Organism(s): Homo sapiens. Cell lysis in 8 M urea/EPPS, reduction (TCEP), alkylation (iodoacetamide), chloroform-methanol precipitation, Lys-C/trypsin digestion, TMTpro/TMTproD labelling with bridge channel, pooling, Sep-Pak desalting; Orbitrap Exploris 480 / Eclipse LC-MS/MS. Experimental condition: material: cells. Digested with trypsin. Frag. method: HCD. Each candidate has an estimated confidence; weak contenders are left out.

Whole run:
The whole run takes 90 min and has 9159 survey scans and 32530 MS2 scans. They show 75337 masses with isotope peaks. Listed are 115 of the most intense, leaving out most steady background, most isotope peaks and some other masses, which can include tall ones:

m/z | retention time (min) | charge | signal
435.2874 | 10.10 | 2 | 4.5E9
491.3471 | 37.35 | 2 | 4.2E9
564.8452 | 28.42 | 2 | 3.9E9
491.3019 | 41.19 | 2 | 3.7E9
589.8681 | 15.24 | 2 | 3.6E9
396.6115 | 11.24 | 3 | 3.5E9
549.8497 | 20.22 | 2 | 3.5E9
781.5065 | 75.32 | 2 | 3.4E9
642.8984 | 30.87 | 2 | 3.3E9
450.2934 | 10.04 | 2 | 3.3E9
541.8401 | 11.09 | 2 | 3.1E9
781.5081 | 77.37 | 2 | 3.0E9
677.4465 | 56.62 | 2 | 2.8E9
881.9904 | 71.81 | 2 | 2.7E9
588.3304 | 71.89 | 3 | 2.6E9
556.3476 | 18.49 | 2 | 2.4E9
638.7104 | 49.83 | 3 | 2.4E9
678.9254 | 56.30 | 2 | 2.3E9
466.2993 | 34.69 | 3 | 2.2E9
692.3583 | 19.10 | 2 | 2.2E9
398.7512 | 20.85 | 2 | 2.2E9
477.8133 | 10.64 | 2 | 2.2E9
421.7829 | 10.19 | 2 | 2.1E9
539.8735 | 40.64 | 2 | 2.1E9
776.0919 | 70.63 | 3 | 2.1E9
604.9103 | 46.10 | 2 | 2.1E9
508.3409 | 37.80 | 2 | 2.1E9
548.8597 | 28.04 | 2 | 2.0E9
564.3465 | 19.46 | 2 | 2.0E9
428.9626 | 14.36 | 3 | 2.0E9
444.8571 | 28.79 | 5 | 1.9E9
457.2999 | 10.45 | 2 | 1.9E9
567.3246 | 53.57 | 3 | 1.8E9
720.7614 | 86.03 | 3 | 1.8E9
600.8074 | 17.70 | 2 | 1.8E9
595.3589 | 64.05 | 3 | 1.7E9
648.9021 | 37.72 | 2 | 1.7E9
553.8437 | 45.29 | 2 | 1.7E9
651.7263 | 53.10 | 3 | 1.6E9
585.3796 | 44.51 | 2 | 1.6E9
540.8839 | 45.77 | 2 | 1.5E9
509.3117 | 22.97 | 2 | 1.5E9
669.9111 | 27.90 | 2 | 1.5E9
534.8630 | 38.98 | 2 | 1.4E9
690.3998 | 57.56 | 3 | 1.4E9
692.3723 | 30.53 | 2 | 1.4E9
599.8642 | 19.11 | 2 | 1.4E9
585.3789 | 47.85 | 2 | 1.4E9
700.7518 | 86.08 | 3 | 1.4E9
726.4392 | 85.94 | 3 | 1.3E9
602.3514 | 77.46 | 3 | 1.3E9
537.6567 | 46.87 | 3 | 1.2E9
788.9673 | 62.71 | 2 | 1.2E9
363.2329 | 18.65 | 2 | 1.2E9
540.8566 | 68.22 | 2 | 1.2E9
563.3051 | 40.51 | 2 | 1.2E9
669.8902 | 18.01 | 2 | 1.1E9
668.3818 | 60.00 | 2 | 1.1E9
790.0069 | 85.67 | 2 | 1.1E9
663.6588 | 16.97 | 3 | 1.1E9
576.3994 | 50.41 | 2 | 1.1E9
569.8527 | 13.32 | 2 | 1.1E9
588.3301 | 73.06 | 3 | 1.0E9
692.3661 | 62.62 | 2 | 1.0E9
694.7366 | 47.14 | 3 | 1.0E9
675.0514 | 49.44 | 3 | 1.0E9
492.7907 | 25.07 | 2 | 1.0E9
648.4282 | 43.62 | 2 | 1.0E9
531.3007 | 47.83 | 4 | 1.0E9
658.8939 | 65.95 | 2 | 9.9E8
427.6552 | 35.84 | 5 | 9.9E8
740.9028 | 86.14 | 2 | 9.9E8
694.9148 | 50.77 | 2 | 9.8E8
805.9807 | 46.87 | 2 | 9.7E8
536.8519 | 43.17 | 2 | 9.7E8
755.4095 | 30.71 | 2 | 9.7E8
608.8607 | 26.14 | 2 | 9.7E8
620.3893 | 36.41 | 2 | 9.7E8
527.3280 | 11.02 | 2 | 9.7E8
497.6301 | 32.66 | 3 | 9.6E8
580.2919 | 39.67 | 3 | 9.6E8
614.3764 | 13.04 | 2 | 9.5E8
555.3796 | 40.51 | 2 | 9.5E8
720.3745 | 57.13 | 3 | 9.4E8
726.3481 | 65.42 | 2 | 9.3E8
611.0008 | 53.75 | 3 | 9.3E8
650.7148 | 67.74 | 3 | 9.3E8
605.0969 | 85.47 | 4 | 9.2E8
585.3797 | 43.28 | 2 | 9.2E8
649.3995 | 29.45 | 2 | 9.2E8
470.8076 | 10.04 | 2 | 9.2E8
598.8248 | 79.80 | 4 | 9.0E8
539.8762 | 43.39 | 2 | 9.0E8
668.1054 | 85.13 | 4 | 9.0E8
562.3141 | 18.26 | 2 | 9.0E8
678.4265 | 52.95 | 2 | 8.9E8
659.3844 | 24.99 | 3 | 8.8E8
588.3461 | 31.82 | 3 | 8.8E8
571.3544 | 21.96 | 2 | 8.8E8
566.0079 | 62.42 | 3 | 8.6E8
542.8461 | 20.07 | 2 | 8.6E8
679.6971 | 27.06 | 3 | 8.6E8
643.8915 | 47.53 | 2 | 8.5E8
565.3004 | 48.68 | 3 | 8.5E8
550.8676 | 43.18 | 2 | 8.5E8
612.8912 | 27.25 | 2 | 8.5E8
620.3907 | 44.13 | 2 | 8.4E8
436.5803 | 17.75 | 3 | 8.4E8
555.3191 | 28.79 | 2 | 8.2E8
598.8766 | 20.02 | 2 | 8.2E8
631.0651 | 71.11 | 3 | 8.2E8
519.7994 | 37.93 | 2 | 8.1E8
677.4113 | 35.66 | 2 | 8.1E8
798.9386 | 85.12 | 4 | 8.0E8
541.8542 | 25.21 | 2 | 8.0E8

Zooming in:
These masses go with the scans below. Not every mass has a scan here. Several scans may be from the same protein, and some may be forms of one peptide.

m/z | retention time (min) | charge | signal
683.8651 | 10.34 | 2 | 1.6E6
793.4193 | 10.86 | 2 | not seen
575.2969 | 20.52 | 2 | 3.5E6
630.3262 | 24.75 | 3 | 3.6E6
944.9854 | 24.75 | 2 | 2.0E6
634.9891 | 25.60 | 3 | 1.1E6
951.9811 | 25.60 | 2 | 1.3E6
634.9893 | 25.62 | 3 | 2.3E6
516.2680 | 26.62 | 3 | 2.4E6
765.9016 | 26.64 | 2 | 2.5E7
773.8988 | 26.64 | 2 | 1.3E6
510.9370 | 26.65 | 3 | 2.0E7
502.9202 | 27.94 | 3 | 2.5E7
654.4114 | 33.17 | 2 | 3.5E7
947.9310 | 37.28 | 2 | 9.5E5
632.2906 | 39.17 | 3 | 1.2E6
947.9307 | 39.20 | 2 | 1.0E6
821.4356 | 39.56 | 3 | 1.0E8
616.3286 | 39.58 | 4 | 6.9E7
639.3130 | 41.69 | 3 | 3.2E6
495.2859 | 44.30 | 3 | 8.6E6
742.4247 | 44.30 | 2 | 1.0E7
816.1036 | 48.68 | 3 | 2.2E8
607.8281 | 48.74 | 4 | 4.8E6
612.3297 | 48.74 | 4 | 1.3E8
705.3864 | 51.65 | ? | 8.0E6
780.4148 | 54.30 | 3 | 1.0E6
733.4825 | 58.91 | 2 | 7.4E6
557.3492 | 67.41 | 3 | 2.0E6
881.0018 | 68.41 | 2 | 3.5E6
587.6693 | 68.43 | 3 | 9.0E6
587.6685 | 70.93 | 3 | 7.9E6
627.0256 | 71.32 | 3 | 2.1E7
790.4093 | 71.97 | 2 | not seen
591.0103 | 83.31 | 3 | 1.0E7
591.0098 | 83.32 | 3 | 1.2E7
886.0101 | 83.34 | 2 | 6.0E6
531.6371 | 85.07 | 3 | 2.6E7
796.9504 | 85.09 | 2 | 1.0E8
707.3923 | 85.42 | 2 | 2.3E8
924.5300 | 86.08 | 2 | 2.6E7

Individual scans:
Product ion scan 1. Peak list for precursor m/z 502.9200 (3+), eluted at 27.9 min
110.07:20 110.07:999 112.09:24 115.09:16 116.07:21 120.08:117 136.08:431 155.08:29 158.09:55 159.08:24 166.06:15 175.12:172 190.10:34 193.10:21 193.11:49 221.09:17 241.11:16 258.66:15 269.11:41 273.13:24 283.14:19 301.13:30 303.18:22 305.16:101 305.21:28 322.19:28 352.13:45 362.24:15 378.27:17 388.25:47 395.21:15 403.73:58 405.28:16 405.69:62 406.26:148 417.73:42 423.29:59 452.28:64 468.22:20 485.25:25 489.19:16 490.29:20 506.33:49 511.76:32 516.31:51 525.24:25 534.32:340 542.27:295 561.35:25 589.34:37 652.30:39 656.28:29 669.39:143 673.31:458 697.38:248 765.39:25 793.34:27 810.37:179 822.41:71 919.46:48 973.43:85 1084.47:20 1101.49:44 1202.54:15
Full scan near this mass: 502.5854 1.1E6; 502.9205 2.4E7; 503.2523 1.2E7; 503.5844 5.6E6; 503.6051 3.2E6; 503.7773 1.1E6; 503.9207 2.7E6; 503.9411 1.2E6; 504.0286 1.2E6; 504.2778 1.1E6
Fragment annotation:
y1 +R	175.12
y2 +F	322.19
y3 +Y	485.25
y4 +G	542.27
y5 +M	673.31
y6 +H	810.37
y6^2+	405.69
y7 +Y	973.43
y8 +Q	1101.49
b1 +[+304.2071]-T	406.26
b2 +Q	534.32
b3 +Y	697.38
b4^2+ +H	417.73
b6^2+ +MG	511.76
y1-NH3	158.09
y2-NH3	305.16
y3-NH3	468.22
y4-NH3	525.24
y5-NH3	656.28
y6-NH3	793.34
y8-NH3	1084.47
b2-H2O	516.31
a1	378.27
a2	506.33
a3	669.39
internal-GY-CO	193.10
internal-GY	221.09
internal-HM-CO	241.11
internal-HM	269.11
internal-YH-CO	273.13
internal-YH	301.13
internal-MGY	352.13
internal-YHMG	489.19
imm H	110.07
imm R-NH3	112.09
imm F	120.08
imm Y	136.08
tag ion	305.21
Proposed sequence: [+304.2071]-TQYHMGYFR 99%
Source protein: Histone PARylation factor 1 (HPF1, Q9NWY4)
Probable co-eluting peptide: [+304.2071]-FHPGLGYEQR, charge 3, m/z 503.27; its peaks: y2 303.18, b2 589.34, y5 652.30, y6 765.39, y7 822.41, y8 919.46

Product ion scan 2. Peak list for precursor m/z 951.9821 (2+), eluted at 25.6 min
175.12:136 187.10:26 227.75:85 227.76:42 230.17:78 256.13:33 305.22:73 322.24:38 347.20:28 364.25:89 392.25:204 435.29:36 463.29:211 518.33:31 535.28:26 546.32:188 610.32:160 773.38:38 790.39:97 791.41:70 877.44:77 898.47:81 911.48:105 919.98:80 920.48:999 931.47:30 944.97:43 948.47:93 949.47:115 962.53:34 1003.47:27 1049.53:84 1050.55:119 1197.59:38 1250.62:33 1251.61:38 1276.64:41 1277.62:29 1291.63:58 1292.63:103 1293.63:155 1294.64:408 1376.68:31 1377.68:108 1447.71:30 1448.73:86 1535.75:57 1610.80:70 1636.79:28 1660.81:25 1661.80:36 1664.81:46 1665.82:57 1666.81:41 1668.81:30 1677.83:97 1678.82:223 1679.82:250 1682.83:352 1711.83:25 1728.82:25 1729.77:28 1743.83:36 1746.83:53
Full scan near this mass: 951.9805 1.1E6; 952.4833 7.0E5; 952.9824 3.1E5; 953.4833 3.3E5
Fragment annotation:
y1 +R	175.12
y3 +TA	347.20
y5 +ST	535.28
y8 +PAS	790.39
y9 +S	877.44
y10 +A	948.47
y11 +T	1049.53
y13 +PF	1293.63
b1 +[+304.2071]-S	392.25
b2 +A	463.29
b3 +M[+15.9949]	610.32
b15	1728.82
y8-NH3	773.38
y13-NH3	1276.64
y14-CH4SO	1376.68
y15-CH4SO	1447.71
b3-CH4SO	546.32
b7-CH4SO	962.53
a1	364.25
a2	435.29
parent-CH4SO^2+	919.98
internal-ASP	256.13
tag ion	305.22
Proposed sequence: [+304.2071]-SAM[+15.9949]PFTASPASSTTAR 99%
Source protein: PDZ and LIM domain protein 1 (PDLIM1, O00151)

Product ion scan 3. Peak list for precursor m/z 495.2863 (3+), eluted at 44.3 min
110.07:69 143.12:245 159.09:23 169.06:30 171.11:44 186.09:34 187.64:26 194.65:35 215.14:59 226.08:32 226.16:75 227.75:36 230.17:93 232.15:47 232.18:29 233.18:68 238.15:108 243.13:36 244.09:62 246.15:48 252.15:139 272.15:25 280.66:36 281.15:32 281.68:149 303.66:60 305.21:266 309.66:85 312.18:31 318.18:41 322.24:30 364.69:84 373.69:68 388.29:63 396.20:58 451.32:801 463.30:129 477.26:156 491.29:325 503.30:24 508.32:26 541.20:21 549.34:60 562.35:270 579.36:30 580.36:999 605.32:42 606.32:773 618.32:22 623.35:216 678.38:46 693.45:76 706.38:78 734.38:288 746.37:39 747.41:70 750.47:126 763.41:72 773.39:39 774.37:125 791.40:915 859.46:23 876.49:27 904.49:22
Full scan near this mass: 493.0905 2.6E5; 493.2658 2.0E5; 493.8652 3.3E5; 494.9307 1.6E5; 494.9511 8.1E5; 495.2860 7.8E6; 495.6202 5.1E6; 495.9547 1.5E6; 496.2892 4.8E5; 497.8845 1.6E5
Fragment annotation:
y1 +K[+304.2071]	451.32
y1^2+	226.16
y2 +E	580.36
y3 +L	693.45
y4 +G	750.47
b1 +[+304.2071]-W	491.29
b2 +D	606.32
b3 +Q	734.38
b4 +G	791.40
b5 +L	904.49
y2-H2O	562.35
y2-H2O^2+	281.68
b4-H2O	773.39
b4-NH3	774.37
a1	463.30
a3	706.38
a4	763.41
a5	876.49
internal-GL-CO	143.12
internal-GL	171.11
internal-QG	186.09
internal-LE-CO	215.14
internal-LE	243.13
internal-DQ	244.09
imm W	159.09
tag ion	305.21
Proposed sequence: [+304.2071]-WDQGLEK[+304.2071] 99%
Source protein: Protein flightless-1 homolog (FLII, Q13045)

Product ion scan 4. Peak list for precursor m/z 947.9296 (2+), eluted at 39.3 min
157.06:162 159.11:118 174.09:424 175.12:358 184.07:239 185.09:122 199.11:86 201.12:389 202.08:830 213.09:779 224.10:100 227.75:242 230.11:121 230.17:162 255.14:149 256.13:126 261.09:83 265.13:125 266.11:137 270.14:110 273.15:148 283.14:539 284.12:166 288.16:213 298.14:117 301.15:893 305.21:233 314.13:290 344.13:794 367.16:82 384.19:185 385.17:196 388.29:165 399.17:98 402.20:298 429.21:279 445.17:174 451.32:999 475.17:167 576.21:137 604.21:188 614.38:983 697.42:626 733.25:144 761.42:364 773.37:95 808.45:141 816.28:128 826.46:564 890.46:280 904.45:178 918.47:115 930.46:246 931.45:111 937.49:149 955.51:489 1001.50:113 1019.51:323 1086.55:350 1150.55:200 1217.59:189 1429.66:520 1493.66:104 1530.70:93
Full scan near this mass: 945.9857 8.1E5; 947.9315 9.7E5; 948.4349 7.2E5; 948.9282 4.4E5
Fragment annotation:
y1 +K[+304.2071]	451.32
y2 +Y	614.38
y3 +M[+15.9949]	761.42
y4 +E	890.46
y5 +E	1019.51
y6 +M	1150.55
y9 +PDM	1493.66
b2 +NS	202.08
b3 +V	301.15
b4 +T	402.20
y3-CH4SO	697.42
y4-CH4SO	826.46
y5-CH4SO	955.51
y5-H2O	1001.50
y6-CH4SO	1086.55
y7-CH4SO	1217.59
y9-CH4SO	1429.66
b2-H2O	184.07
b3-H2O	283.14
b3-NH3	284.12
b4-H2O	384.19
b4-NH3	385.17
a2	174.09
a3	273.15
internal-PD-CO	185.09
internal-TP	199.11
internal-VT	201.12
internal-PD	213.09
internal-ME	261.09
internal-SVT-H2O	270.14
internal-SVT	288.16
internal-TPD	314.13
internal-PDM	344.13
internal-PDMM	475.17
internal-PDMME	604.21
internal-PDMMEE	733.25
tag ion	305.21
Proposed sequence: NSVTPDMMEEM[+15.9949]YK[+304.2071] 99%
Source protein: Large ribosomal subunit protein uL18 (RPL5, P46777)

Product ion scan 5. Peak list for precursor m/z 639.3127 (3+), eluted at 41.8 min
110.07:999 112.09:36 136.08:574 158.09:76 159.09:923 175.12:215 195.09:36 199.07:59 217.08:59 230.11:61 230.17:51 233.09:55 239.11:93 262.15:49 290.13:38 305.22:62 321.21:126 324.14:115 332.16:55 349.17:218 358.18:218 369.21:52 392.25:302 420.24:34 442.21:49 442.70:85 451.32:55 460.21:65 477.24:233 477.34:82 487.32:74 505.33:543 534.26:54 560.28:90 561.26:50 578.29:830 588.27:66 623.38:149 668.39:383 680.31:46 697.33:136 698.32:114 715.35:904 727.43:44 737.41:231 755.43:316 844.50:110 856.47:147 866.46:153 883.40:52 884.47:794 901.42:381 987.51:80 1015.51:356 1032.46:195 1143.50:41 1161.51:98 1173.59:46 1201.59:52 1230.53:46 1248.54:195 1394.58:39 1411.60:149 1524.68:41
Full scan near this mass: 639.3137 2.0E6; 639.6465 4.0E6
Fragment annotation:
y1 +R	175.12
y2 +S	262.15
y4 +QS	477.24
y5 +T	578.29
y6 +H	715.35
y6^2+	358.18
y7 +W	901.42
y8 +M	1032.46
y9 +E	1161.51
y10 +S	1248.54
y11 +Y	1411.60
y12 +I	1524.68
b1 +[+304.2071]-S	392.25
b2 +I	505.33
b3 +Y	668.39
b4 +S	755.43
b5 +E	884.47
b6 +M	1015.51
b7 +W	1201.59
y1-NH3	158.09
y3-NH3	332.16
y4-NH3	460.21
y5-H2O	560.28
y5-NH3	561.26
y6-H2O	697.33
y6-NH3	698.32
y6-H2O^2+	349.17
y7-H2O^2+	442.21
y7-NH3^2+	442.70
y9-H2O	1143.50
y10-H2O	1230.53
y11-NH3	1394.58
b2-H2O	487.32
b4-H2O	737.41
b5-H2O	866.46
a2	477.34
a4	727.43
a5	856.47
a6	987.51
a7	1173.59
internal-SE-H2O	199.07
internal-SE	217.08
internal-TQ	230.11
internal-HT	239.11
internal-WH	324.14
imm H	110.07
imm R-NH3	112.09
imm Y	136.08
imm W	159.09
tag ion	305.22
Proposed sequence: [+304.2071]-SIYSEMWHTQSSR 99%
Source protein: Iron-sulfur clusters transporter ABCB7, mitochondrial (ABCB7, O75027)

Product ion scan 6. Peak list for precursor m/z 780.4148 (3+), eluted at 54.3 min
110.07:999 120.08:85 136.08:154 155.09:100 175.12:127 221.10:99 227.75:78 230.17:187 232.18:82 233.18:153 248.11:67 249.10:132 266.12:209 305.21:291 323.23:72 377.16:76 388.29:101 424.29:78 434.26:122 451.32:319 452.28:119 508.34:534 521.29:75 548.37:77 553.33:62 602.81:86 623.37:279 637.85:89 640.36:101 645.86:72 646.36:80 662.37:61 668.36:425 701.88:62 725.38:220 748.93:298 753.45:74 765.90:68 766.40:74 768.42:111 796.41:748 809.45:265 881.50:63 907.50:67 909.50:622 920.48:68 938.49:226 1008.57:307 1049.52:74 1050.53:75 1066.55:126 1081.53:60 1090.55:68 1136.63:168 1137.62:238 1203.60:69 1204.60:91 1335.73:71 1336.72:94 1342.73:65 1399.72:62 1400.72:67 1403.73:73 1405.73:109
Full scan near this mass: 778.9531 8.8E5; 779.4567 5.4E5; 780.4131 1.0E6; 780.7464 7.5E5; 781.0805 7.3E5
Fragment annotation:
y1 +K[+304.2071]	451.32
y2 +G	508.34
y3 +D	623.37
y4 +W	809.45
y5 +E	938.49
y6 +Q	1066.55
y7 +H	1203.60
b1 +[+304.2071]-F	452.28
b2 +T	553.33
b3 +D	668.36
b4 +G	725.38
b5 +A	796.41
b6 +L	909.50
b7 +V	1008.57
b8 +Q	1136.63
b11^2+ +HQE	765.90
y5-H2O	920.48
y6-NH3	1049.52
a1	424.29
a3	640.36
a5	768.42
a6	881.50
internal-QH	266.12
imm H	110.07
imm F	120.08
tag ion	305.21
b11^2+ 13C	766.40
y6-NH3 13C	1050.53
y7 13C	1204.60
Proposed sequence: [+304.2071]-FTDGALVQHQEWDGK[+304.2071] 99%
Source protein: Fatty acid-binding protein 5 (FABP5, Q01469) (or a close relative)

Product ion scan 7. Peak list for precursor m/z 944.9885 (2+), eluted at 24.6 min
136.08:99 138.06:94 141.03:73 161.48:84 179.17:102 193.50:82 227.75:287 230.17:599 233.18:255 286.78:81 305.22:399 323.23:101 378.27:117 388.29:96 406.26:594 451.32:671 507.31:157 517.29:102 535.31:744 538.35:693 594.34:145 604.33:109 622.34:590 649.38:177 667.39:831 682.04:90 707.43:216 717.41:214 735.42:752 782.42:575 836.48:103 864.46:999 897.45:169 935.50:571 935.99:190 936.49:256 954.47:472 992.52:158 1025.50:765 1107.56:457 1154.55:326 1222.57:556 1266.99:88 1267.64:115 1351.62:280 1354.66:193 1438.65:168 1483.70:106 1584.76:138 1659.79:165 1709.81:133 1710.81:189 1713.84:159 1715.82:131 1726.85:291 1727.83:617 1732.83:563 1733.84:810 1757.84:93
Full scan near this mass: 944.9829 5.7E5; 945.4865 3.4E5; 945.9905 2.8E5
Fragment annotation:
y1 +K[+304.2071]	451.32
y2 +S	538.35
y3 +E	667.39
y4 +D	782.42
y5 +D	897.45
y6 +G	954.47
y7 +A	1025.50
y8 +E	1154.55
y9 +L	1267.64
y10 +S	1354.66
y11 +E	1483.70
b1 +[+304.2071]-T	406.26
b2 +E	535.31
b3 +S	622.34
b4 +L	735.42
b5 +E	864.46
b6 +A	935.50
b7 +G	992.52
b8 +D	1107.56
b9 +D	1222.57
b10 +E	1351.62
b11 +S	1438.65
y3-H2O	649.38
b2-H2O	517.29
b3-H2O	604.33
b4-H2O	717.41
a1	378.27
a2	507.31
a3	594.34
a4	707.43
a5	836.48
parent-H2O^2+	935.99
tag ion	305.22
parent-H2O^2+ 13C	936.49
Proposed sequence: [+304.2071]-TESLEAGDDESK[+304.2071] 99%
Source protein: Isoform 2 of Zinc finger CCCH domain-containing protein 13 (ZC3H13, Q5T200-2)

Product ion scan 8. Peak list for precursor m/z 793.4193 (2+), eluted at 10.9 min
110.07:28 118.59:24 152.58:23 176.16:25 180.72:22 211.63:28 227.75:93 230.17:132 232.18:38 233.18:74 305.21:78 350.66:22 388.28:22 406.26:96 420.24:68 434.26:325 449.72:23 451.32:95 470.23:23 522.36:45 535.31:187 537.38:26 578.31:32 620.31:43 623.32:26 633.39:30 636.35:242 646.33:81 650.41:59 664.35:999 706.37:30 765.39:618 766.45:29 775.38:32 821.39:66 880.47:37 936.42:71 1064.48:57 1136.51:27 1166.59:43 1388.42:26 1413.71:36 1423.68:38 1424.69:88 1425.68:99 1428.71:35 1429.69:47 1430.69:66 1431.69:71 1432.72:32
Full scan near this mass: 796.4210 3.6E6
Fragment annotation:
y1 +K[+304.2071]	451.32
y2 +A	522.36
y3 +Q	650.41
y5 +DD	880.47
y8 +SAQ	1166.59
b1 +[+304.2071]-D	420.24
b3 +SA	578.31
b4 +Q	706.37
b5 +D	821.39
b6 +D	936.42
b7 +Q	1064.48
y3-NH3	633.39
tag ion	305.21
Proposed sequence: [+304.2071]-DSAQDDQAK[+304.2071] 90%
Source protein: Protein flightless-1 homolog (FLII, Q13045)

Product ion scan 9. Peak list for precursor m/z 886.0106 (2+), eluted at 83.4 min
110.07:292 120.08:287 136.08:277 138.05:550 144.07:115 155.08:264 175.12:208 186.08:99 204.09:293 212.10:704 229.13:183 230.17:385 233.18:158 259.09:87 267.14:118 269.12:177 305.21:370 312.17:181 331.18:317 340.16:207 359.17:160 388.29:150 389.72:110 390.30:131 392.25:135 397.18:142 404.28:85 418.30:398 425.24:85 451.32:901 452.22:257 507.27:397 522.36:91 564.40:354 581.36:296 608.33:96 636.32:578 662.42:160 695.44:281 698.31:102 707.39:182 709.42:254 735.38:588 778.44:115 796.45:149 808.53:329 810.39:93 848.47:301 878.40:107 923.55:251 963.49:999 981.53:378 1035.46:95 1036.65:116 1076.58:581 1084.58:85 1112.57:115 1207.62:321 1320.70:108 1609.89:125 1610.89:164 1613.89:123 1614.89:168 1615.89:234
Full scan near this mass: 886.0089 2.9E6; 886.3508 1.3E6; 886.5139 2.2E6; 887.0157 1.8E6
Fragment annotation:
y1 +K[+304.2071]	451.32
y2 +I	564.40
y3 +M	695.44
y4 +L	808.53
y5 +D	923.55
y6 +I	1036.65
b1 +[+304.2071]-S	392.25
b2 +D	507.27
b3 +E	636.32
b4 +V	735.38
b5 +I	848.47
b6 +D	963.49
b7 +L	1076.58
b8 +M	1207.62
b9 +I	1320.70
a4	707.39
tag ion	305.21
Proposed sequence: [+304.2071]-SDEVIDLMIK[+304.2071] 99%
Source protein: PHD finger protein 10 (PHF10, Q8WUB8)

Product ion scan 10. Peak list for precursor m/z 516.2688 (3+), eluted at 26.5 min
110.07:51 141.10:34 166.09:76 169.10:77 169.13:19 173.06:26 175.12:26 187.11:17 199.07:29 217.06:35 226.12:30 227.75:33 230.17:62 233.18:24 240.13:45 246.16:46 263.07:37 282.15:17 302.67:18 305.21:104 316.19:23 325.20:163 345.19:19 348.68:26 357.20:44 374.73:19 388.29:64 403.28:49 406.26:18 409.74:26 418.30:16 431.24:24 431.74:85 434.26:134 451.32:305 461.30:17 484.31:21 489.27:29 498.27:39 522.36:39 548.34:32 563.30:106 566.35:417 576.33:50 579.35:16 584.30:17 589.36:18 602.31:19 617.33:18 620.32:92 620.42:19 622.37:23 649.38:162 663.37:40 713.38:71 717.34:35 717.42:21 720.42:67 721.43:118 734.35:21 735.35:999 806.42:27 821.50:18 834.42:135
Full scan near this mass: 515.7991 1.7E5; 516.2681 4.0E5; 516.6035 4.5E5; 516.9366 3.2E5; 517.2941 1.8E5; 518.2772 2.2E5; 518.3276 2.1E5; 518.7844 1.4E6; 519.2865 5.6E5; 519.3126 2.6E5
Fragment annotation:
y1 +K[+304.2071]	451.32
y2 +D	566.35
y3 +M[+15.9949]	713.38
y3^2+	357.20
b1 +[+304.2071]-E	434.26
b2 +E	563.30
b3 +G	620.32
b4 +D	735.35
b5 +V	834.42
y2-H2O	548.34
y3-CH4SO	649.38
y3-CH4SO^2+	325.20
y3-NH3^2+	348.68
b3-H2O	602.31
b4-H2O	717.34
a1	406.26
a5	806.42
internal-GD	173.06
internal-M[+15.9949]D	263.07
tag ion	305.21
Proposed sequence: [+304.2071]-EEGDVM[+15.9949]DK[+304.2071] 99%
Source protein: Pumilio homolog 1 (PUM1, Q14671)

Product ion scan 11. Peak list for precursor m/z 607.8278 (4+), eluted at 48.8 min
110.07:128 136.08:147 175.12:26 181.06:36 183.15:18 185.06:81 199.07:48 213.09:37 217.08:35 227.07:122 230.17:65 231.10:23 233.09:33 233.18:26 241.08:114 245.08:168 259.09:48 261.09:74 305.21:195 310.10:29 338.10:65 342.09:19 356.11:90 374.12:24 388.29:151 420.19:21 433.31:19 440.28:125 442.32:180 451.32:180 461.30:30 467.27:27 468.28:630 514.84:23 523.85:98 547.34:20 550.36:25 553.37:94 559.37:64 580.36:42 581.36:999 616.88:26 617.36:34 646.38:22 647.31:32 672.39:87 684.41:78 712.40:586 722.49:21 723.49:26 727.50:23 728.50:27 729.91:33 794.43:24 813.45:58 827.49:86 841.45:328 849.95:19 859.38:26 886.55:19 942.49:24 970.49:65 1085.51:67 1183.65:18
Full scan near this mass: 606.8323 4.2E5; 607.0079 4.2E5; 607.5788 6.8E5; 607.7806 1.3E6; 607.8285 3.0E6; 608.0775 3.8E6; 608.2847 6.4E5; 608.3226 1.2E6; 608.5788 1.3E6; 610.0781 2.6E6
Fragment annotation:
y1 +K[+304.2071]	451.32
y2^2+ +K[+304.2071]	442.32
y3^2+ +Y	523.85
y4^2+ +A	559.37
y5^2+ +D	616.88
y6^2+ +E[-18.0106]	672.39
y7^2+ +D	729.91
y8^2+ +E	794.43
b1 +[+304.2071]-Y	468.28
b2 +L	581.36
b3 +M	712.40
b4 +E	841.45
b5 +E	970.49
b6 +D	1085.51
y1-H2O	433.31
y9-H2O^2+	849.95
a1	440.28
a2	553.37
a3	684.41
a4	813.45
a5	942.49
internal-DE[-18.0106]-CO	199.07
internal-ED-CO	217.08
internal-DE[-18.0106]	227.07
internal-EE-CO	231.10
internal-ME-CO	233.09
internal-EE-H2O	241.08
internal-ED	245.08
internal-EE	259.09
internal-ME	261.09
internal-EDE[-18.0106]-H2O	338.10
internal-DE[-18.0106]D	342.09
internal-EDE[-18.0106]	356.11
internal-EED	374.12
imm Y	136.08
tag ion	305.21
Proposed sequence: [+304.2071]-YLMEEDE[-18.0106]DAYK[+304.2071]K[+304.2071] 80%; [+304.2071]-YLMEEDED[-18.0106]AYK[+304.2071]K[+304.2071] 10%
The peaks do not settle the modification site.
Source protein: Large ribosomal subunit protein uL18 (RPL5, P46777)

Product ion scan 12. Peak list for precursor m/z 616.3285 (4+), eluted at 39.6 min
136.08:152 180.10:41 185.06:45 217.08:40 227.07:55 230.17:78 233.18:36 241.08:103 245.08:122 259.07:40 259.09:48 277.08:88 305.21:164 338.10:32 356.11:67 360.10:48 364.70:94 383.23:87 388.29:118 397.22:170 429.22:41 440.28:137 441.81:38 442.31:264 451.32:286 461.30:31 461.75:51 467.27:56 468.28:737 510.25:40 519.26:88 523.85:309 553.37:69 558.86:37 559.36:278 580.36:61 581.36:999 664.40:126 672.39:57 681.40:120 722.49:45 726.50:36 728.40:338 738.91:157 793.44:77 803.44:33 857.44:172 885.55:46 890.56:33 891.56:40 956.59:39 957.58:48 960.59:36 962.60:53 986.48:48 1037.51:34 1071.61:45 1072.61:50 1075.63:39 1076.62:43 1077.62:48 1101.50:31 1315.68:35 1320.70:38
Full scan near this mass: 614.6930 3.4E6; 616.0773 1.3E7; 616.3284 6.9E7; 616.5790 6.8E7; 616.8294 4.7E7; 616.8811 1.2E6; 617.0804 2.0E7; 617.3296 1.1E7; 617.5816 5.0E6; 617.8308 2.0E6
Fragment annotation:
y1 +K[+304.2071]	451.32
y2^2+ +K[+304.2071]	442.31
y3^2+ +Y	523.85
y4^2+ +A	559.36
y6^2+ +ED	681.40
y7^2+ +D	738.91
y8^2+ +E	803.44
b1 +[+304.2071]-Y	468.28
b2 +L	581.36
b3 +M[+15.9949]	728.40
b4 +E	857.44
b5 +E	986.48
b6 +D	1101.50
y6-H2O^2+	672.39
b3-CH4SO	664.40
b4-CH4SO	793.44
b6-CH4SO	1037.51
a1	440.28
a2	553.37
internal-ED-CO	217.08
internal-ED-H2O	227.07
internal-EE-H2O	241.08
internal-ED	245.08
internal-M[+15.9949]E-H2O	259.07
internal-EE	259.09
internal-M[+15.9949]E	277.08
internal-DED	360.10
imm Y	136.08
tag ion	305.21
Proposed sequence: [+304.2071]-YLM[+15.9949]EEDEDAYK[+304.2071]K[+304.2071] 99%
Source protein: Large ribosomal subunit protein uL18 (RPL5, P46777)

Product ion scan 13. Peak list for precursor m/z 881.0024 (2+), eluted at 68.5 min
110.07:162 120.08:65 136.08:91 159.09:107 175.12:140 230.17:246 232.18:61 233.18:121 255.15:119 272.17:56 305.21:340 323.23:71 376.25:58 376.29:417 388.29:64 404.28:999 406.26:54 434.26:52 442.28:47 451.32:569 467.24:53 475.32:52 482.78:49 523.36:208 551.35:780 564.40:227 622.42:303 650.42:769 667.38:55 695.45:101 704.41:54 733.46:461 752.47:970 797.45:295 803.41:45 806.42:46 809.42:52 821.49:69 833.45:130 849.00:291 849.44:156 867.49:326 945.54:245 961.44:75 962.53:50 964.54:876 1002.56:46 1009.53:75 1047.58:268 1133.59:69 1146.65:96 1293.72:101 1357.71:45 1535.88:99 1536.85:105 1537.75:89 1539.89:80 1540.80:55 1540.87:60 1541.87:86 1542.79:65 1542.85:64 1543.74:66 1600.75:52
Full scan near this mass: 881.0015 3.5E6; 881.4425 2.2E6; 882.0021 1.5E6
Fragment annotation:
y1 +K[+304.2071]	451.32
y2 +L	564.40
y3 +M	695.45
y4 +G	752.47
y5 +N[+0.9840]	867.49
y6 +P	964.54
y6^2+	482.78
y9 +FVM[+15.9949]	1357.71
b1 +[+304.2071]-V	404.28
b2 +F	551.35
b3 +V	650.42
b4 +M[+15.9949]	797.45
b6 +PN[+0.9840]	1009.53
y7-CH4SO	1047.58
y8-CH4SO	1146.65
y9-CH4SO	1293.72
b4-CH4SO	733.46
b6-CH4SO	945.54
b7-CH4SO	1002.56
b8-CH4SO	1133.59
a1	376.29
a2	523.36
a3	622.42
parent-CH4SO^2+	849.00
imm F	120.08
tag ion	305.21
Proposed sequence: [+304.2071]-VFVM[+15.9949]PN[+0.9840]GMLK[+304.2071] 99%
Source protein: Proteasome activator complex subunit 3 (PSME3, P61289)

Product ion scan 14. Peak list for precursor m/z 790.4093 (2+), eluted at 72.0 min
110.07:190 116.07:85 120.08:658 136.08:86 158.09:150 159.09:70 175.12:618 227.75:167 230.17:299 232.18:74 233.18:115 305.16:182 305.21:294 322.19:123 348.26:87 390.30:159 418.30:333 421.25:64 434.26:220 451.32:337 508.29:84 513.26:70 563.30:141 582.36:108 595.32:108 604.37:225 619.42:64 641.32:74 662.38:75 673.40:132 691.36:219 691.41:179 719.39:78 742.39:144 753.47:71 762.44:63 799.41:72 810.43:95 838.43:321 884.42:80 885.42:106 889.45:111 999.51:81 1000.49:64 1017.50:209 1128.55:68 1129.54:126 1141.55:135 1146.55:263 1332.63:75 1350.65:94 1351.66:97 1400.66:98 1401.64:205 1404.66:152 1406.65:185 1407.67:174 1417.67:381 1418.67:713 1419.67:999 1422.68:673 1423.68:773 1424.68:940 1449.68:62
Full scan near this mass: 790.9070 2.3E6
Fragment annotation:
y1 +R	175.12
y2 +F	322.19
y3 +V	421.25
y4 +S	508.29
y5 +S	595.32
y6 +F	742.39
y7 +F	889.45
y8 +Q	1017.50
y9 +E	1146.55
b1 +[+304.2071]-E	434.26
b2 +E	563.30
b3 +Q	691.36
b4 +F	838.43
y1-NH3	158.09
y2-NH3	305.16
y8-H2O	999.51
y8-NH3	1000.49
y9-H2O	1128.55
y9-NH3	1129.54
b7-H2O	1141.55
a4	810.43
imm F	120.08
tag ion	305.21
Proposed sequence: [+304.2071]-EEQFFSSVFR 99%
Source protein: tRNA wybutosine-synthesizing protein 5 (TYW5, A2RUC4)

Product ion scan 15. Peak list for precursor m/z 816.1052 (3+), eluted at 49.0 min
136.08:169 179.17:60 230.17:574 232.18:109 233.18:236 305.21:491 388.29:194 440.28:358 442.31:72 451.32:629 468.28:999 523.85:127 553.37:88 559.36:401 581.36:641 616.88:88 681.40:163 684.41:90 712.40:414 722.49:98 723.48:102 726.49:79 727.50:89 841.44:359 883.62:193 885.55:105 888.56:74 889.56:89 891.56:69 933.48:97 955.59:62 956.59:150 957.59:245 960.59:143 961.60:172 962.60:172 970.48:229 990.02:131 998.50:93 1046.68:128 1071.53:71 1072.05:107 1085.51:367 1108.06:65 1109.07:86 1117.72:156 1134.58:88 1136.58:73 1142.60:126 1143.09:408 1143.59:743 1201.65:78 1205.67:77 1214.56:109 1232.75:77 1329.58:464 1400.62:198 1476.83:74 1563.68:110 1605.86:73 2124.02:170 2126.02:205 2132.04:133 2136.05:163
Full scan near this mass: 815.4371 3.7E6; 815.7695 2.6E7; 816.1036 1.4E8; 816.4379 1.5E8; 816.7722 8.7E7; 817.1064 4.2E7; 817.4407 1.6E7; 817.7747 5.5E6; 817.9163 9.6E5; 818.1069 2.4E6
Against scan 12, this peptide measures about 15.99 Da lighter. Shared peaks include that scan's b1, b2, y1, y2^2+, y3^2+, y4^2+ and y6^2+. Shifted by that mass: that scan's b3 to 712.40, b4 to 841.44, b5 to 970.48, b6 to 1085.51.
Fragment annotation:
y1 +K[+304.2071]	451.32
y2 +K[+304.2071]	883.62
y2^2+	442.31
y3 +Y	1046.68
y3^2+	523.85
y4 +A	1117.72
y4^2+	559.36
y5 +D	1232.75
y5^2+	616.88
y6^2+ +E	681.40
y7 +D	1476.83
y8 +E	1605.86
y10^2+ +ME	933.48
y11^2+ +L	990.02
b1 +[+304.2071]-Y	468.28
b2 +L	581.36
b3 +M	712.40
b4 +E	841.44
b5 +E	970.48
b6 +D	1085.51
b7 +E	1214.56
b8 +D	1329.58
b9 +A	1400.62
b10 +Y	1563.68
b11^2+ +K[+304.2071]	998.50
a1	440.28
a2	553.37
a3	684.41
imm Y	136.08
tag ion	305.21
Proposed sequence: [+304.2071]-YLMEEDEDAYK[+304.2071]K[+304.2071] 99%
Source protein: Large ribosomal subunit protein uL18 (RPL5, P46777)

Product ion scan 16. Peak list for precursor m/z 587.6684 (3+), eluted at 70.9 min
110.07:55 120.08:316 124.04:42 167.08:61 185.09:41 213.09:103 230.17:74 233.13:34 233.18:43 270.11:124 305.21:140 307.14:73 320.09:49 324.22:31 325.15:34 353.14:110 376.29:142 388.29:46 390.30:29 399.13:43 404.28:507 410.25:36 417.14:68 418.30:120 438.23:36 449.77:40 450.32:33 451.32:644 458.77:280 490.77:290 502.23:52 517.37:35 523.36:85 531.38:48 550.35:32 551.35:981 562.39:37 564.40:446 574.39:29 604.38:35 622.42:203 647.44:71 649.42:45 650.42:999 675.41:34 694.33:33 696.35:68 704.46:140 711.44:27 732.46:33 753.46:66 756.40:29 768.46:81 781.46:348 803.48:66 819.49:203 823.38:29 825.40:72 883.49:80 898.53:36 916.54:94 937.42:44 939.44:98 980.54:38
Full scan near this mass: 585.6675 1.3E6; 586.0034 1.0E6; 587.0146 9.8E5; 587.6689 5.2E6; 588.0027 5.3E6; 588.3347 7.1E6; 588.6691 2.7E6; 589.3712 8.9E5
The same neutral mass as scan 13, in a different charge state, but 2 min later. A modification may sit on another residue here, which would move the fragments between the two sites. Recurring here: that scan's b1, b2, b3, y1 and y2.
Fragment annotation:
y1 +K[+304.2071]	451.32
y2 +L	564.40
y3 +M[+15.9949]	711.44
y4 +G	768.46
y5 +N[+0.9840]	883.49
y6 +P	980.54
y6^2+	490.77
b1 +[+304.2071]-V	404.28
b2 +F	551.35
b3 +V	650.42
b4 +M	781.46
y3-CH4SO	647.44
y4-CH4SO	704.46
y5-CH4SO	819.49
y6-CH4SO	916.54
y6-CH4SO^2+	458.77
a1	376.29
a2	523.36
a3	622.42
a4	753.46
internal-PN[+0.9840]-CO	185.09
internal-PN[+0.9840]	213.09
internal-PN[+0.9840]G	270.11
internal-N[+0.9840]GM[+15.9949]	320.09
internal-PN[+0.9840]GM[+15.9949]	417.14
imm F	120.08
tag ion	305.21
Proposed sequence: [+304.2071]-VFVMPN[+0.9840]GM[+15.9949]LK[+304.2071] 99%
Source protein: Proteasome activator complex subunit 3 (PSME3, P61289)

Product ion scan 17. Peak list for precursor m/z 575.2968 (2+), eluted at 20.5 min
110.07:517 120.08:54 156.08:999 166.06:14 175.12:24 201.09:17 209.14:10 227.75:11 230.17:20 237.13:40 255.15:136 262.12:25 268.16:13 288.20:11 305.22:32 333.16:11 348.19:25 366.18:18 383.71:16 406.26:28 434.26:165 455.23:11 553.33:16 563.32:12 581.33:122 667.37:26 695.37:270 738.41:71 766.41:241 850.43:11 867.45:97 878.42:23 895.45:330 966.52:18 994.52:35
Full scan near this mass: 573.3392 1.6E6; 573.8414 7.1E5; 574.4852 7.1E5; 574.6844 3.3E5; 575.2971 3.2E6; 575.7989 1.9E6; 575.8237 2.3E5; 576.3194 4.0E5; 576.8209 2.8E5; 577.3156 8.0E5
Fragment annotation:
y1 +H	156.08
y2 +V	255.15
y4 +AE	455.23
b1 +[+304.2071]-E	434.26
b2 +F	581.33
b3 +N	695.37
b4 +A	766.41
b5 +E	895.45
b6 +V	994.52
y2-H2O	237.13
y3-H2O	366.18
b2-H2O	563.32
b5-NH3	878.42
a1	406.26
a2	553.33
a3	667.37
a4	738.41
a5	867.45
a6	966.52
internal-AE	201.09
internal-FN	262.12
internal-FNA	333.16
imm H	110.07
imm F	120.08
tag ion	305.22
Proposed sequence: [+304.2071]-EFNAEVH 99%
Source protein: Large ribosomal subunit protein uL18 (RPL5, P46777)

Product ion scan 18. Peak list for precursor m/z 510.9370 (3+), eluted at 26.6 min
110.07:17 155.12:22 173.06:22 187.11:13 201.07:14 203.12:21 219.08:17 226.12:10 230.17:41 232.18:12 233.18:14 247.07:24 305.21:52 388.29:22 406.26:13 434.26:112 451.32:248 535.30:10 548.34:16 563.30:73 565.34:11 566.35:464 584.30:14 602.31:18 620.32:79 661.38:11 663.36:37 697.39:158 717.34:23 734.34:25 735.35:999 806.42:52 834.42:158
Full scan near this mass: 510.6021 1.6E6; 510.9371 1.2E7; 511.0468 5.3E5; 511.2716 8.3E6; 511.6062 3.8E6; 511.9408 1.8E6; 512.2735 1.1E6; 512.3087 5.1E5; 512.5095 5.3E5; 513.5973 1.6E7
Compared with scan 10, the neutral mass is about 16.00 Da lighter. The peaks in common include scan 10's b1, b2, b3, b4, b5, y1 and y2. Shifted by that mass: that scan's y3 to 697.39.
Fragment annotation:
y1 +K[+304.2071]	451.32
y2 +D	566.35
y3 +M	697.39
b1 +[+304.2071]-E	434.26
b2 +E	563.30
b3 +G	620.32
b4 +D	735.35
b5 +V	834.42
y2-H2O	548.34
b3-H2O	602.31
b4-H2O	717.34
a1	406.26
a2	535.30
a5	806.42
internal-GD	173.06
internal-MD-CO	219.08
internal-MD	247.07
tag ion	305.21
Proposed sequence: [+304.2071]-EEGDVMDK[+304.2071] 99%
Source protein: Pumilio homolog 1 (PUM1, Q14671)

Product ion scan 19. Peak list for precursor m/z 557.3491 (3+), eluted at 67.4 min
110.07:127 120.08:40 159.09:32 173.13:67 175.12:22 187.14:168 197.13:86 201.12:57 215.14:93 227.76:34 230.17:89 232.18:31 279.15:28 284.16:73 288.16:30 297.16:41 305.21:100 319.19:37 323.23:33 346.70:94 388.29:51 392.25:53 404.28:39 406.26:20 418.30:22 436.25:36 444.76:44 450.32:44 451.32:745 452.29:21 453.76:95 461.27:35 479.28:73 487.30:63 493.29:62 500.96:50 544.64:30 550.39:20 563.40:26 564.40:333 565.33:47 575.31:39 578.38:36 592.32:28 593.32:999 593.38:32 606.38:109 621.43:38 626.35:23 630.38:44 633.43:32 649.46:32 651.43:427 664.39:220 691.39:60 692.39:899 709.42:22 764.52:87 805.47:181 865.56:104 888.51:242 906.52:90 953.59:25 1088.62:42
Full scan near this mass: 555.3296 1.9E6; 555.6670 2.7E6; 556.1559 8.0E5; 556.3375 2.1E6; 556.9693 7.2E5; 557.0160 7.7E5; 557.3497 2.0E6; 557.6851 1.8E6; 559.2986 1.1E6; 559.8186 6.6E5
Fragment annotation:
y1 +K[+304.2071]	451.32
y2 +L	564.40
y3 +S	651.43
y4 +L	764.52
y5 +T	865.56
b1 +[+304.2071]-S	392.25
b2 +S	479.28
b3 +N	593.32
b4 +V	692.39
b5 +L	805.47
b6 +T	906.52
y3-H2O	633.43
b2-H2O	461.27
b3-H2O	575.31
b6-H2O	888.51
b8-H2O	1088.62
a3	565.33
a4	664.39
internal-LS-CO	173.13
internal-LT-CO	187.14
internal-LT-H2O	197.13
internal-LS	201.12
internal-LT	215.14
tag ion	305.21
Proposed sequence: [+304.2071]-SSNVLTLSLK[+304.2071] 99%
Source protein: Ubiquitin carboxyl-terminal hydrolase 42 (USP42, Q9H9J4)

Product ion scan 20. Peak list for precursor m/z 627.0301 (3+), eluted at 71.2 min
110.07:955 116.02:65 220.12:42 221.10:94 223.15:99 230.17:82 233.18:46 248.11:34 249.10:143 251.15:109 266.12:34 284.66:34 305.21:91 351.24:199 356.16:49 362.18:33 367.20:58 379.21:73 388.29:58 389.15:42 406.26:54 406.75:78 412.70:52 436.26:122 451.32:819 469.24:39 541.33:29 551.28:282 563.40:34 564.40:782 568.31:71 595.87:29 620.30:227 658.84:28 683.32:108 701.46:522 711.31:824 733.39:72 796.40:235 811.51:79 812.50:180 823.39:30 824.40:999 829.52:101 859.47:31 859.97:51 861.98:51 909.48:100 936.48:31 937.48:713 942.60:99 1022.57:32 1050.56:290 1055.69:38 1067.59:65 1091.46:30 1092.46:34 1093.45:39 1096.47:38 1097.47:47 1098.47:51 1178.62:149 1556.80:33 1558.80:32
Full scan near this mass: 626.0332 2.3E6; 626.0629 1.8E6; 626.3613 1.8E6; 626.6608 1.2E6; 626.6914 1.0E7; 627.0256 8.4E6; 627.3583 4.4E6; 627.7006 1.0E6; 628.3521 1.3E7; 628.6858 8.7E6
Fragment annotation:
y1 +K[+304.2071]	451.32
y2 +L	564.40
y3 +H	701.46
y3^2+	351.24
y4 +Q	829.52
y5 +L	942.60
y6 +L	1055.69
b1 +[+304.2071]-M	436.26
b2 +D	551.28
b3 +C[+57.0215]	711.31
b4 +L	824.40
b5 +L	937.48
b6 +L	1050.56
b7 +Q	1178.62
y4-H2O	811.51
y4-NH3	812.50
y4-NH3^2+	406.75
a3	683.32
a4	796.40
a5	909.48
a6	1022.57
internal-HL-CO	223.15
internal-HL	251.15
internal-QH	266.12
internal-LQH	379.21
internal-DC[+57.0215]L	389.15
imm H	110.07
tag ion	305.21
Proposed sequence: [+304.2071]-MDC[+57.0215]LLLQHLK[+304.2071] 99%
Source protein: Actin-related protein 8 (ACTR8, Q9H981)

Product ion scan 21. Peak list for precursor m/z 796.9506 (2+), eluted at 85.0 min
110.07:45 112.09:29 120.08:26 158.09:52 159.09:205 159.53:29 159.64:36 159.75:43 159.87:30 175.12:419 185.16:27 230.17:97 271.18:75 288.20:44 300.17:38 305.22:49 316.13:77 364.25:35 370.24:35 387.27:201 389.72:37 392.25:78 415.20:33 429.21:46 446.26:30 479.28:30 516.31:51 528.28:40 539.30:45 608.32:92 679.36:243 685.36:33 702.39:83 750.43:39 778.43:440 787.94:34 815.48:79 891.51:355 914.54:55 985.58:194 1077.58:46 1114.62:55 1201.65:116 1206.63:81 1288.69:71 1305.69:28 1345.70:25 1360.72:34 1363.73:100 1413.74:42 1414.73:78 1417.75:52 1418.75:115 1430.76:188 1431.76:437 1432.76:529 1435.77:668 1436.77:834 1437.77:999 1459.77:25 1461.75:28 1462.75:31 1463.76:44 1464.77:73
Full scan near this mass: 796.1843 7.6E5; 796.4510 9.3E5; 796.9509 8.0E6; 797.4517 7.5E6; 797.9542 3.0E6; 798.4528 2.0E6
Fragment annotation:
y1 +R	175.12
y2 +L	288.20
y3 +V	387.27
y4 +E	516.31
y5 +W	702.39
y6 +I	815.48
y7 +V	914.54
y8 +A	985.58
y9 +E	1114.62
y10 +S	1201.65
b1 +[+304.2071]-S	392.25
b2 +S	479.28
b3 +E	608.32
b4 +A	679.36
b5 +V	778.43
b6 +I	891.51
b7 +W	1077.58
b8 +E	1206.63
b9 +V	1305.69
y1-NH3	158.09
y2-NH3	271.18
y3-NH3	370.24
y5-NH3	685.36
a1	364.25
a5	750.43
parent-H2O^2+	787.94
internal-WEV	415.20
internal-IWE	429.21
internal-VIWE	528.28
imm R-NH3	112.09
imm W	159.09
tag ion	305.22
Proposed sequence: [+304.2071]-SSEAVIWEVLR 99%
Source protein: Melanoma-associated antigen D2 (MAGED2, Q9UNF1)

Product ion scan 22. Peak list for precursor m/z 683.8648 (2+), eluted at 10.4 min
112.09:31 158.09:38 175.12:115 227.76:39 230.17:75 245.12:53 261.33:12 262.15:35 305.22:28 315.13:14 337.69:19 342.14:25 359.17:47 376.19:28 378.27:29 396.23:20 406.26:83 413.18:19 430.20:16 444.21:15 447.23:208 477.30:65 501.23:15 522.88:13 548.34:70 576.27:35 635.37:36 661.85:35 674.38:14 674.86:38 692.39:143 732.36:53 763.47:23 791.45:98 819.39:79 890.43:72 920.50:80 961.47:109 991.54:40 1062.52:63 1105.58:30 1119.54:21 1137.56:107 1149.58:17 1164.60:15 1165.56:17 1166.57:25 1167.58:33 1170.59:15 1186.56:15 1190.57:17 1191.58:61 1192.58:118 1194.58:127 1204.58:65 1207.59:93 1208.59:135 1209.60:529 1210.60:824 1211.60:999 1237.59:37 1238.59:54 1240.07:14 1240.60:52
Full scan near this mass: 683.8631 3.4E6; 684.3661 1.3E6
Fragment annotation:
y1 +R	175.12
y2 +S	262.15
y3 +N	376.19
y4 +A	447.23
y5 +E	576.27
y7 +GV	732.36
y8 +S	819.39
y9 +A	890.43
y10 +A	961.47
b1 +[+304.2071]-T	406.26
b2 +A	477.30
b3 +A	548.34
b4 +S	635.37
b5 +G	692.39
b6 +V	791.45
b7 +E	920.50
b8 +A	991.54
b9 +N	1105.58
y1-NH3	158.09
y2-NH3	245.12
y3-NH3	359.17
y4-NH3	430.20
b5-H2O	674.38
a1	378.27
a6	763.47
parent-H2O^2+	674.86
internal-EAN	315.13
imm R-NH3	112.09
tag ion	305.22
Proposed sequence: [+304.2071]-TAASGVEANSR 99%
Source protein: PDZ and LIM domain protein 1 (PDLIM1, O00151)

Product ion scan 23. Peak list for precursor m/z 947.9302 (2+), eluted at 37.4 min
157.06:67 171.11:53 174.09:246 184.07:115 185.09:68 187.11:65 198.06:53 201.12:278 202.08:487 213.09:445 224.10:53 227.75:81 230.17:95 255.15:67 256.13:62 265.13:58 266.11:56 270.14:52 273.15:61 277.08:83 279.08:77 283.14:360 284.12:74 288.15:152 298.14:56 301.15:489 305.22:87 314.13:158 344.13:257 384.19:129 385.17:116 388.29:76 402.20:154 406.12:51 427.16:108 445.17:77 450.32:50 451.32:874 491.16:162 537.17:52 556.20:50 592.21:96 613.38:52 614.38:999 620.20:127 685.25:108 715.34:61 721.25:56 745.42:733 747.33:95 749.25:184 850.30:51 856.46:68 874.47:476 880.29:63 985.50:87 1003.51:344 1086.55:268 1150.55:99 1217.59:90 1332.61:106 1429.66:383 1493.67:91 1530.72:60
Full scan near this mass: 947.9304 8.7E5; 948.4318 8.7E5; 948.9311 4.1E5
The same precursor as scan 4, but 2 min earlier. A modification may sit on another residue here, which would move the fragments between the two sites. The peaks in common include scan 4's b2, b3, b4, y1, y2, y6 and y9.
Fragment annotation:
y1 +K[+304.2071]	451.32
y2 +Y	614.38
y3 +M	745.42
y4 +E	874.47
y5 +E	1003.51
y6 +M[+15.9949]	1150.55
y9 +PDM	1493.67
y9^2+	747.33
b2 +NS	202.08
b3 +V	301.15
b4 +T	402.20
y4-H2O	856.46
y5-H2O	985.50
y6-CH4SO	1086.55
y7-CH4SO	1217.59
y8-CH4SO	1332.61
y9-CH4SO	1429.66
y9-CH4SO^2+	715.34
y10-CH4SO	1530.72
b2-H2O	184.07
b3-H2O	283.14
b3-NH3	284.12
b4-H2O	384.19
b4-NH3	385.17
a2	174.09
a3	273.15
internal-PD-CO	185.09
internal-SV	187.11
internal-VT	201.12
internal-PD	213.09
internal-SVT-H2O	270.14
internal-M[+15.9949]E	277.08
internal-MM[+15.9949]	279.08
internal-SVT	288.15
internal-TPD	314.13
internal-PDM	344.13
internal-TPDM	445.17
internal-PDMM[+15.9949]	491.16
internal-MM[+15.9949]EE	537.17
internal-PDMM[+15.9949]E	620.20
internal-PDMM[+15.9949]EE	749.25
tag ion	305.22
Proposed sequence: NSVTPDMM[+15.9949]EEMYK[+304.2071] 95%; NSVTPDM[+15.9949]MEEMYK[+304.2071] 5%
The peaks do not settle the modification site.
Source protein: Large ribosomal subunit protein uL18 (RPL5, P46777)

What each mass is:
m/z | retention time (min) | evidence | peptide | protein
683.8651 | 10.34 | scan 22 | [+304.2071]-TAASGVEANSR | PDLIM1
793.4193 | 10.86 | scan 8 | [+304.2071]-DSAQDDQAK[+304.2071] | FLII
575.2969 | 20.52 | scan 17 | [+304.2071]-EFNAEVH | RPL5
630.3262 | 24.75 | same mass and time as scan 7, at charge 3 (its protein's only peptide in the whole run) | [+304.2071]-TESLEAGDDESK[+304.2071] | ZC3H13 (rests on one peptide)
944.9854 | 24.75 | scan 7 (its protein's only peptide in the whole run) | [+304.2071]-TESLEAGDDESK[+304.2071] | ZC3H13 (rests on one peptide)
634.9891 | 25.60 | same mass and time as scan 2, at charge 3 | [+304.2071]-SAM[+15.9949]PFTASPASSTTAR | PDLIM1
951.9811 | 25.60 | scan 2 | [+304.2071]-SAM[+15.9949]PFTASPASSTTAR | PDLIM1
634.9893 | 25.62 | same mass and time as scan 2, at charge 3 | [+304.2071]-SAM[+15.9949]PFTASPASSTTAR | PDLIM1
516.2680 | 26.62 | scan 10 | [+304.2071]-EEGDVM[+15.9949]DK[+304.2071] | PUM1
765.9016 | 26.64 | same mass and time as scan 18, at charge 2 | [+304.2071]-EEGDVMDK[+304.2071] | PUM1
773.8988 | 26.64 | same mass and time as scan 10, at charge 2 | [+304.2071]-EEGDVM[+15.9949]DK[+304.2071] | PUM1
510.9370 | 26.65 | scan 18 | [+304.2071]-EEGDVMDK[+304.2071] | PUM1
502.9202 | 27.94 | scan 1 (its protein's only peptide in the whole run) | [+304.2071]-TQYHMGYFR | HPF1 (rests on one peptide)
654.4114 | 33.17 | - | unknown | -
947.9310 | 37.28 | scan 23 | NSVTPDMM[+15.9949]EEMYK[+304.2071] (site uncertain) | RPL5
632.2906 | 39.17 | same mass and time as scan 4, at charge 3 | NSVTPDMMEEM[+15.9949]YK[+304.2071] | RPL5
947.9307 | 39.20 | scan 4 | NSVTPDMMEEM[+15.9949]YK[+304.2071] | RPL5
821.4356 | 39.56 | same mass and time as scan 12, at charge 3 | [+304.2071]-YLM[+15.9949]EEDEDAYK[+304.2071]K[+304.2071] | RPL5
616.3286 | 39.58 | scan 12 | [+304.2071]-YLM[+15.9949]EEDEDAYK[+304.2071]K[+304.2071] | RPL5
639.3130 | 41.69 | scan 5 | [+304.2071]-SIYSEMWHTQSSR | ABCB7
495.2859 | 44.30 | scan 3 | [+304.2071]-WDQGLEK[+304.2071] | FLII
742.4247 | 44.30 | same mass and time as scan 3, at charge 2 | [+304.2071]-WDQGLEK[+304.2071] | FLII
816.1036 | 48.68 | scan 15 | [+304.2071]-YLMEEDEDAYK[+304.2071]K[+304.2071] | RPL5
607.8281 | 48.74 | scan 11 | [+304.2071]-YLMEEDE[-18.0106]DAYK[+304.2071]K[+304.2071] (site uncertain) | RPL5
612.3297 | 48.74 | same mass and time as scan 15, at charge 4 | [+304.2071]-YLMEEDEDAYK[+304.2071]K[+304.2071] | RPL5
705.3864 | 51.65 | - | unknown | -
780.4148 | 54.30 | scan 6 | [+304.2071]-FTDGALVQHQEWDGK[+304.2071] | FABP5 (or a close relative)
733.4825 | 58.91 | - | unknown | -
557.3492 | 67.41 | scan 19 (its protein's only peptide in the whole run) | [+304.2071]-SSNVLTLSLK[+304.2071] | USP42 (rests on one peptide)
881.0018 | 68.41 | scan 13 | [+304.2071]-VFVM[+15.9949]PN[+0.9840]GMLK[+304.2071] | PSME3
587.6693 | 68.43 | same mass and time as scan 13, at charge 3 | [+304.2071]-VFVM[+15.9949]PN[+0.9840]GMLK[+304.2071] | PSME3
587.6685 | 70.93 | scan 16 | [+304.2071]-VFVMPN[+0.9840]GM[+15.9949]LK[+304.2071] | PSME3
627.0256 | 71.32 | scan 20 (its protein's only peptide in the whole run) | [+304.2071]-MDC[+57.0215]LLLQHLK[+304.2071] | ACTR8 (rests on one peptide)
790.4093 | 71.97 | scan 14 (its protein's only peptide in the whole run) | [+304.2071]-EEQFFSSVFR | TYW5 (rests on one peptide)
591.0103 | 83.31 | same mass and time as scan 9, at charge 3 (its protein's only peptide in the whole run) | [+304.2071]-SDEVIDLMIK[+304.2071] | PHF10 (rests on one peptide)
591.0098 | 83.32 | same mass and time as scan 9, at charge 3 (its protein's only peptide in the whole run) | [+304.2071]-SDEVIDLMIK[+304.2071] | PHF10 (rests on one peptide)
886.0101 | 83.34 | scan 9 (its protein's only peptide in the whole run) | [+304.2071]-SDEVIDLMIK[+304.2071] | PHF10 (rests on one peptide)
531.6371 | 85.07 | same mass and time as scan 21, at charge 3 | [+304.2071]-SSEAVIWEVLR | MAGED2
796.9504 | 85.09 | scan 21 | [+304.2071]-SSEAVIWEVLR | MAGED2
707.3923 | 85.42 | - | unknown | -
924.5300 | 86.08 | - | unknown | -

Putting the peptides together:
- Scans 2 and 22: 2 peptides of PDZ and LIM domain protein 1 (PDLIM1, O00151). These scans cover residues 123-138 and 167-177 of its 329 residues.
- Scans 3 and 8: 2 peptides of Protein flightless-1 homolog (FLII, Q13045). These scans cover residues 435-443 and 476-482 of its 1269 residues.
- Scans 4, 11, 12, 15, 17 and 23: 3 peptides of Large ribosomal subunit protein uL18 (RPL5, P46777). These scans cover residues 189-195, 210-221 and 229-241 of its 297 residues.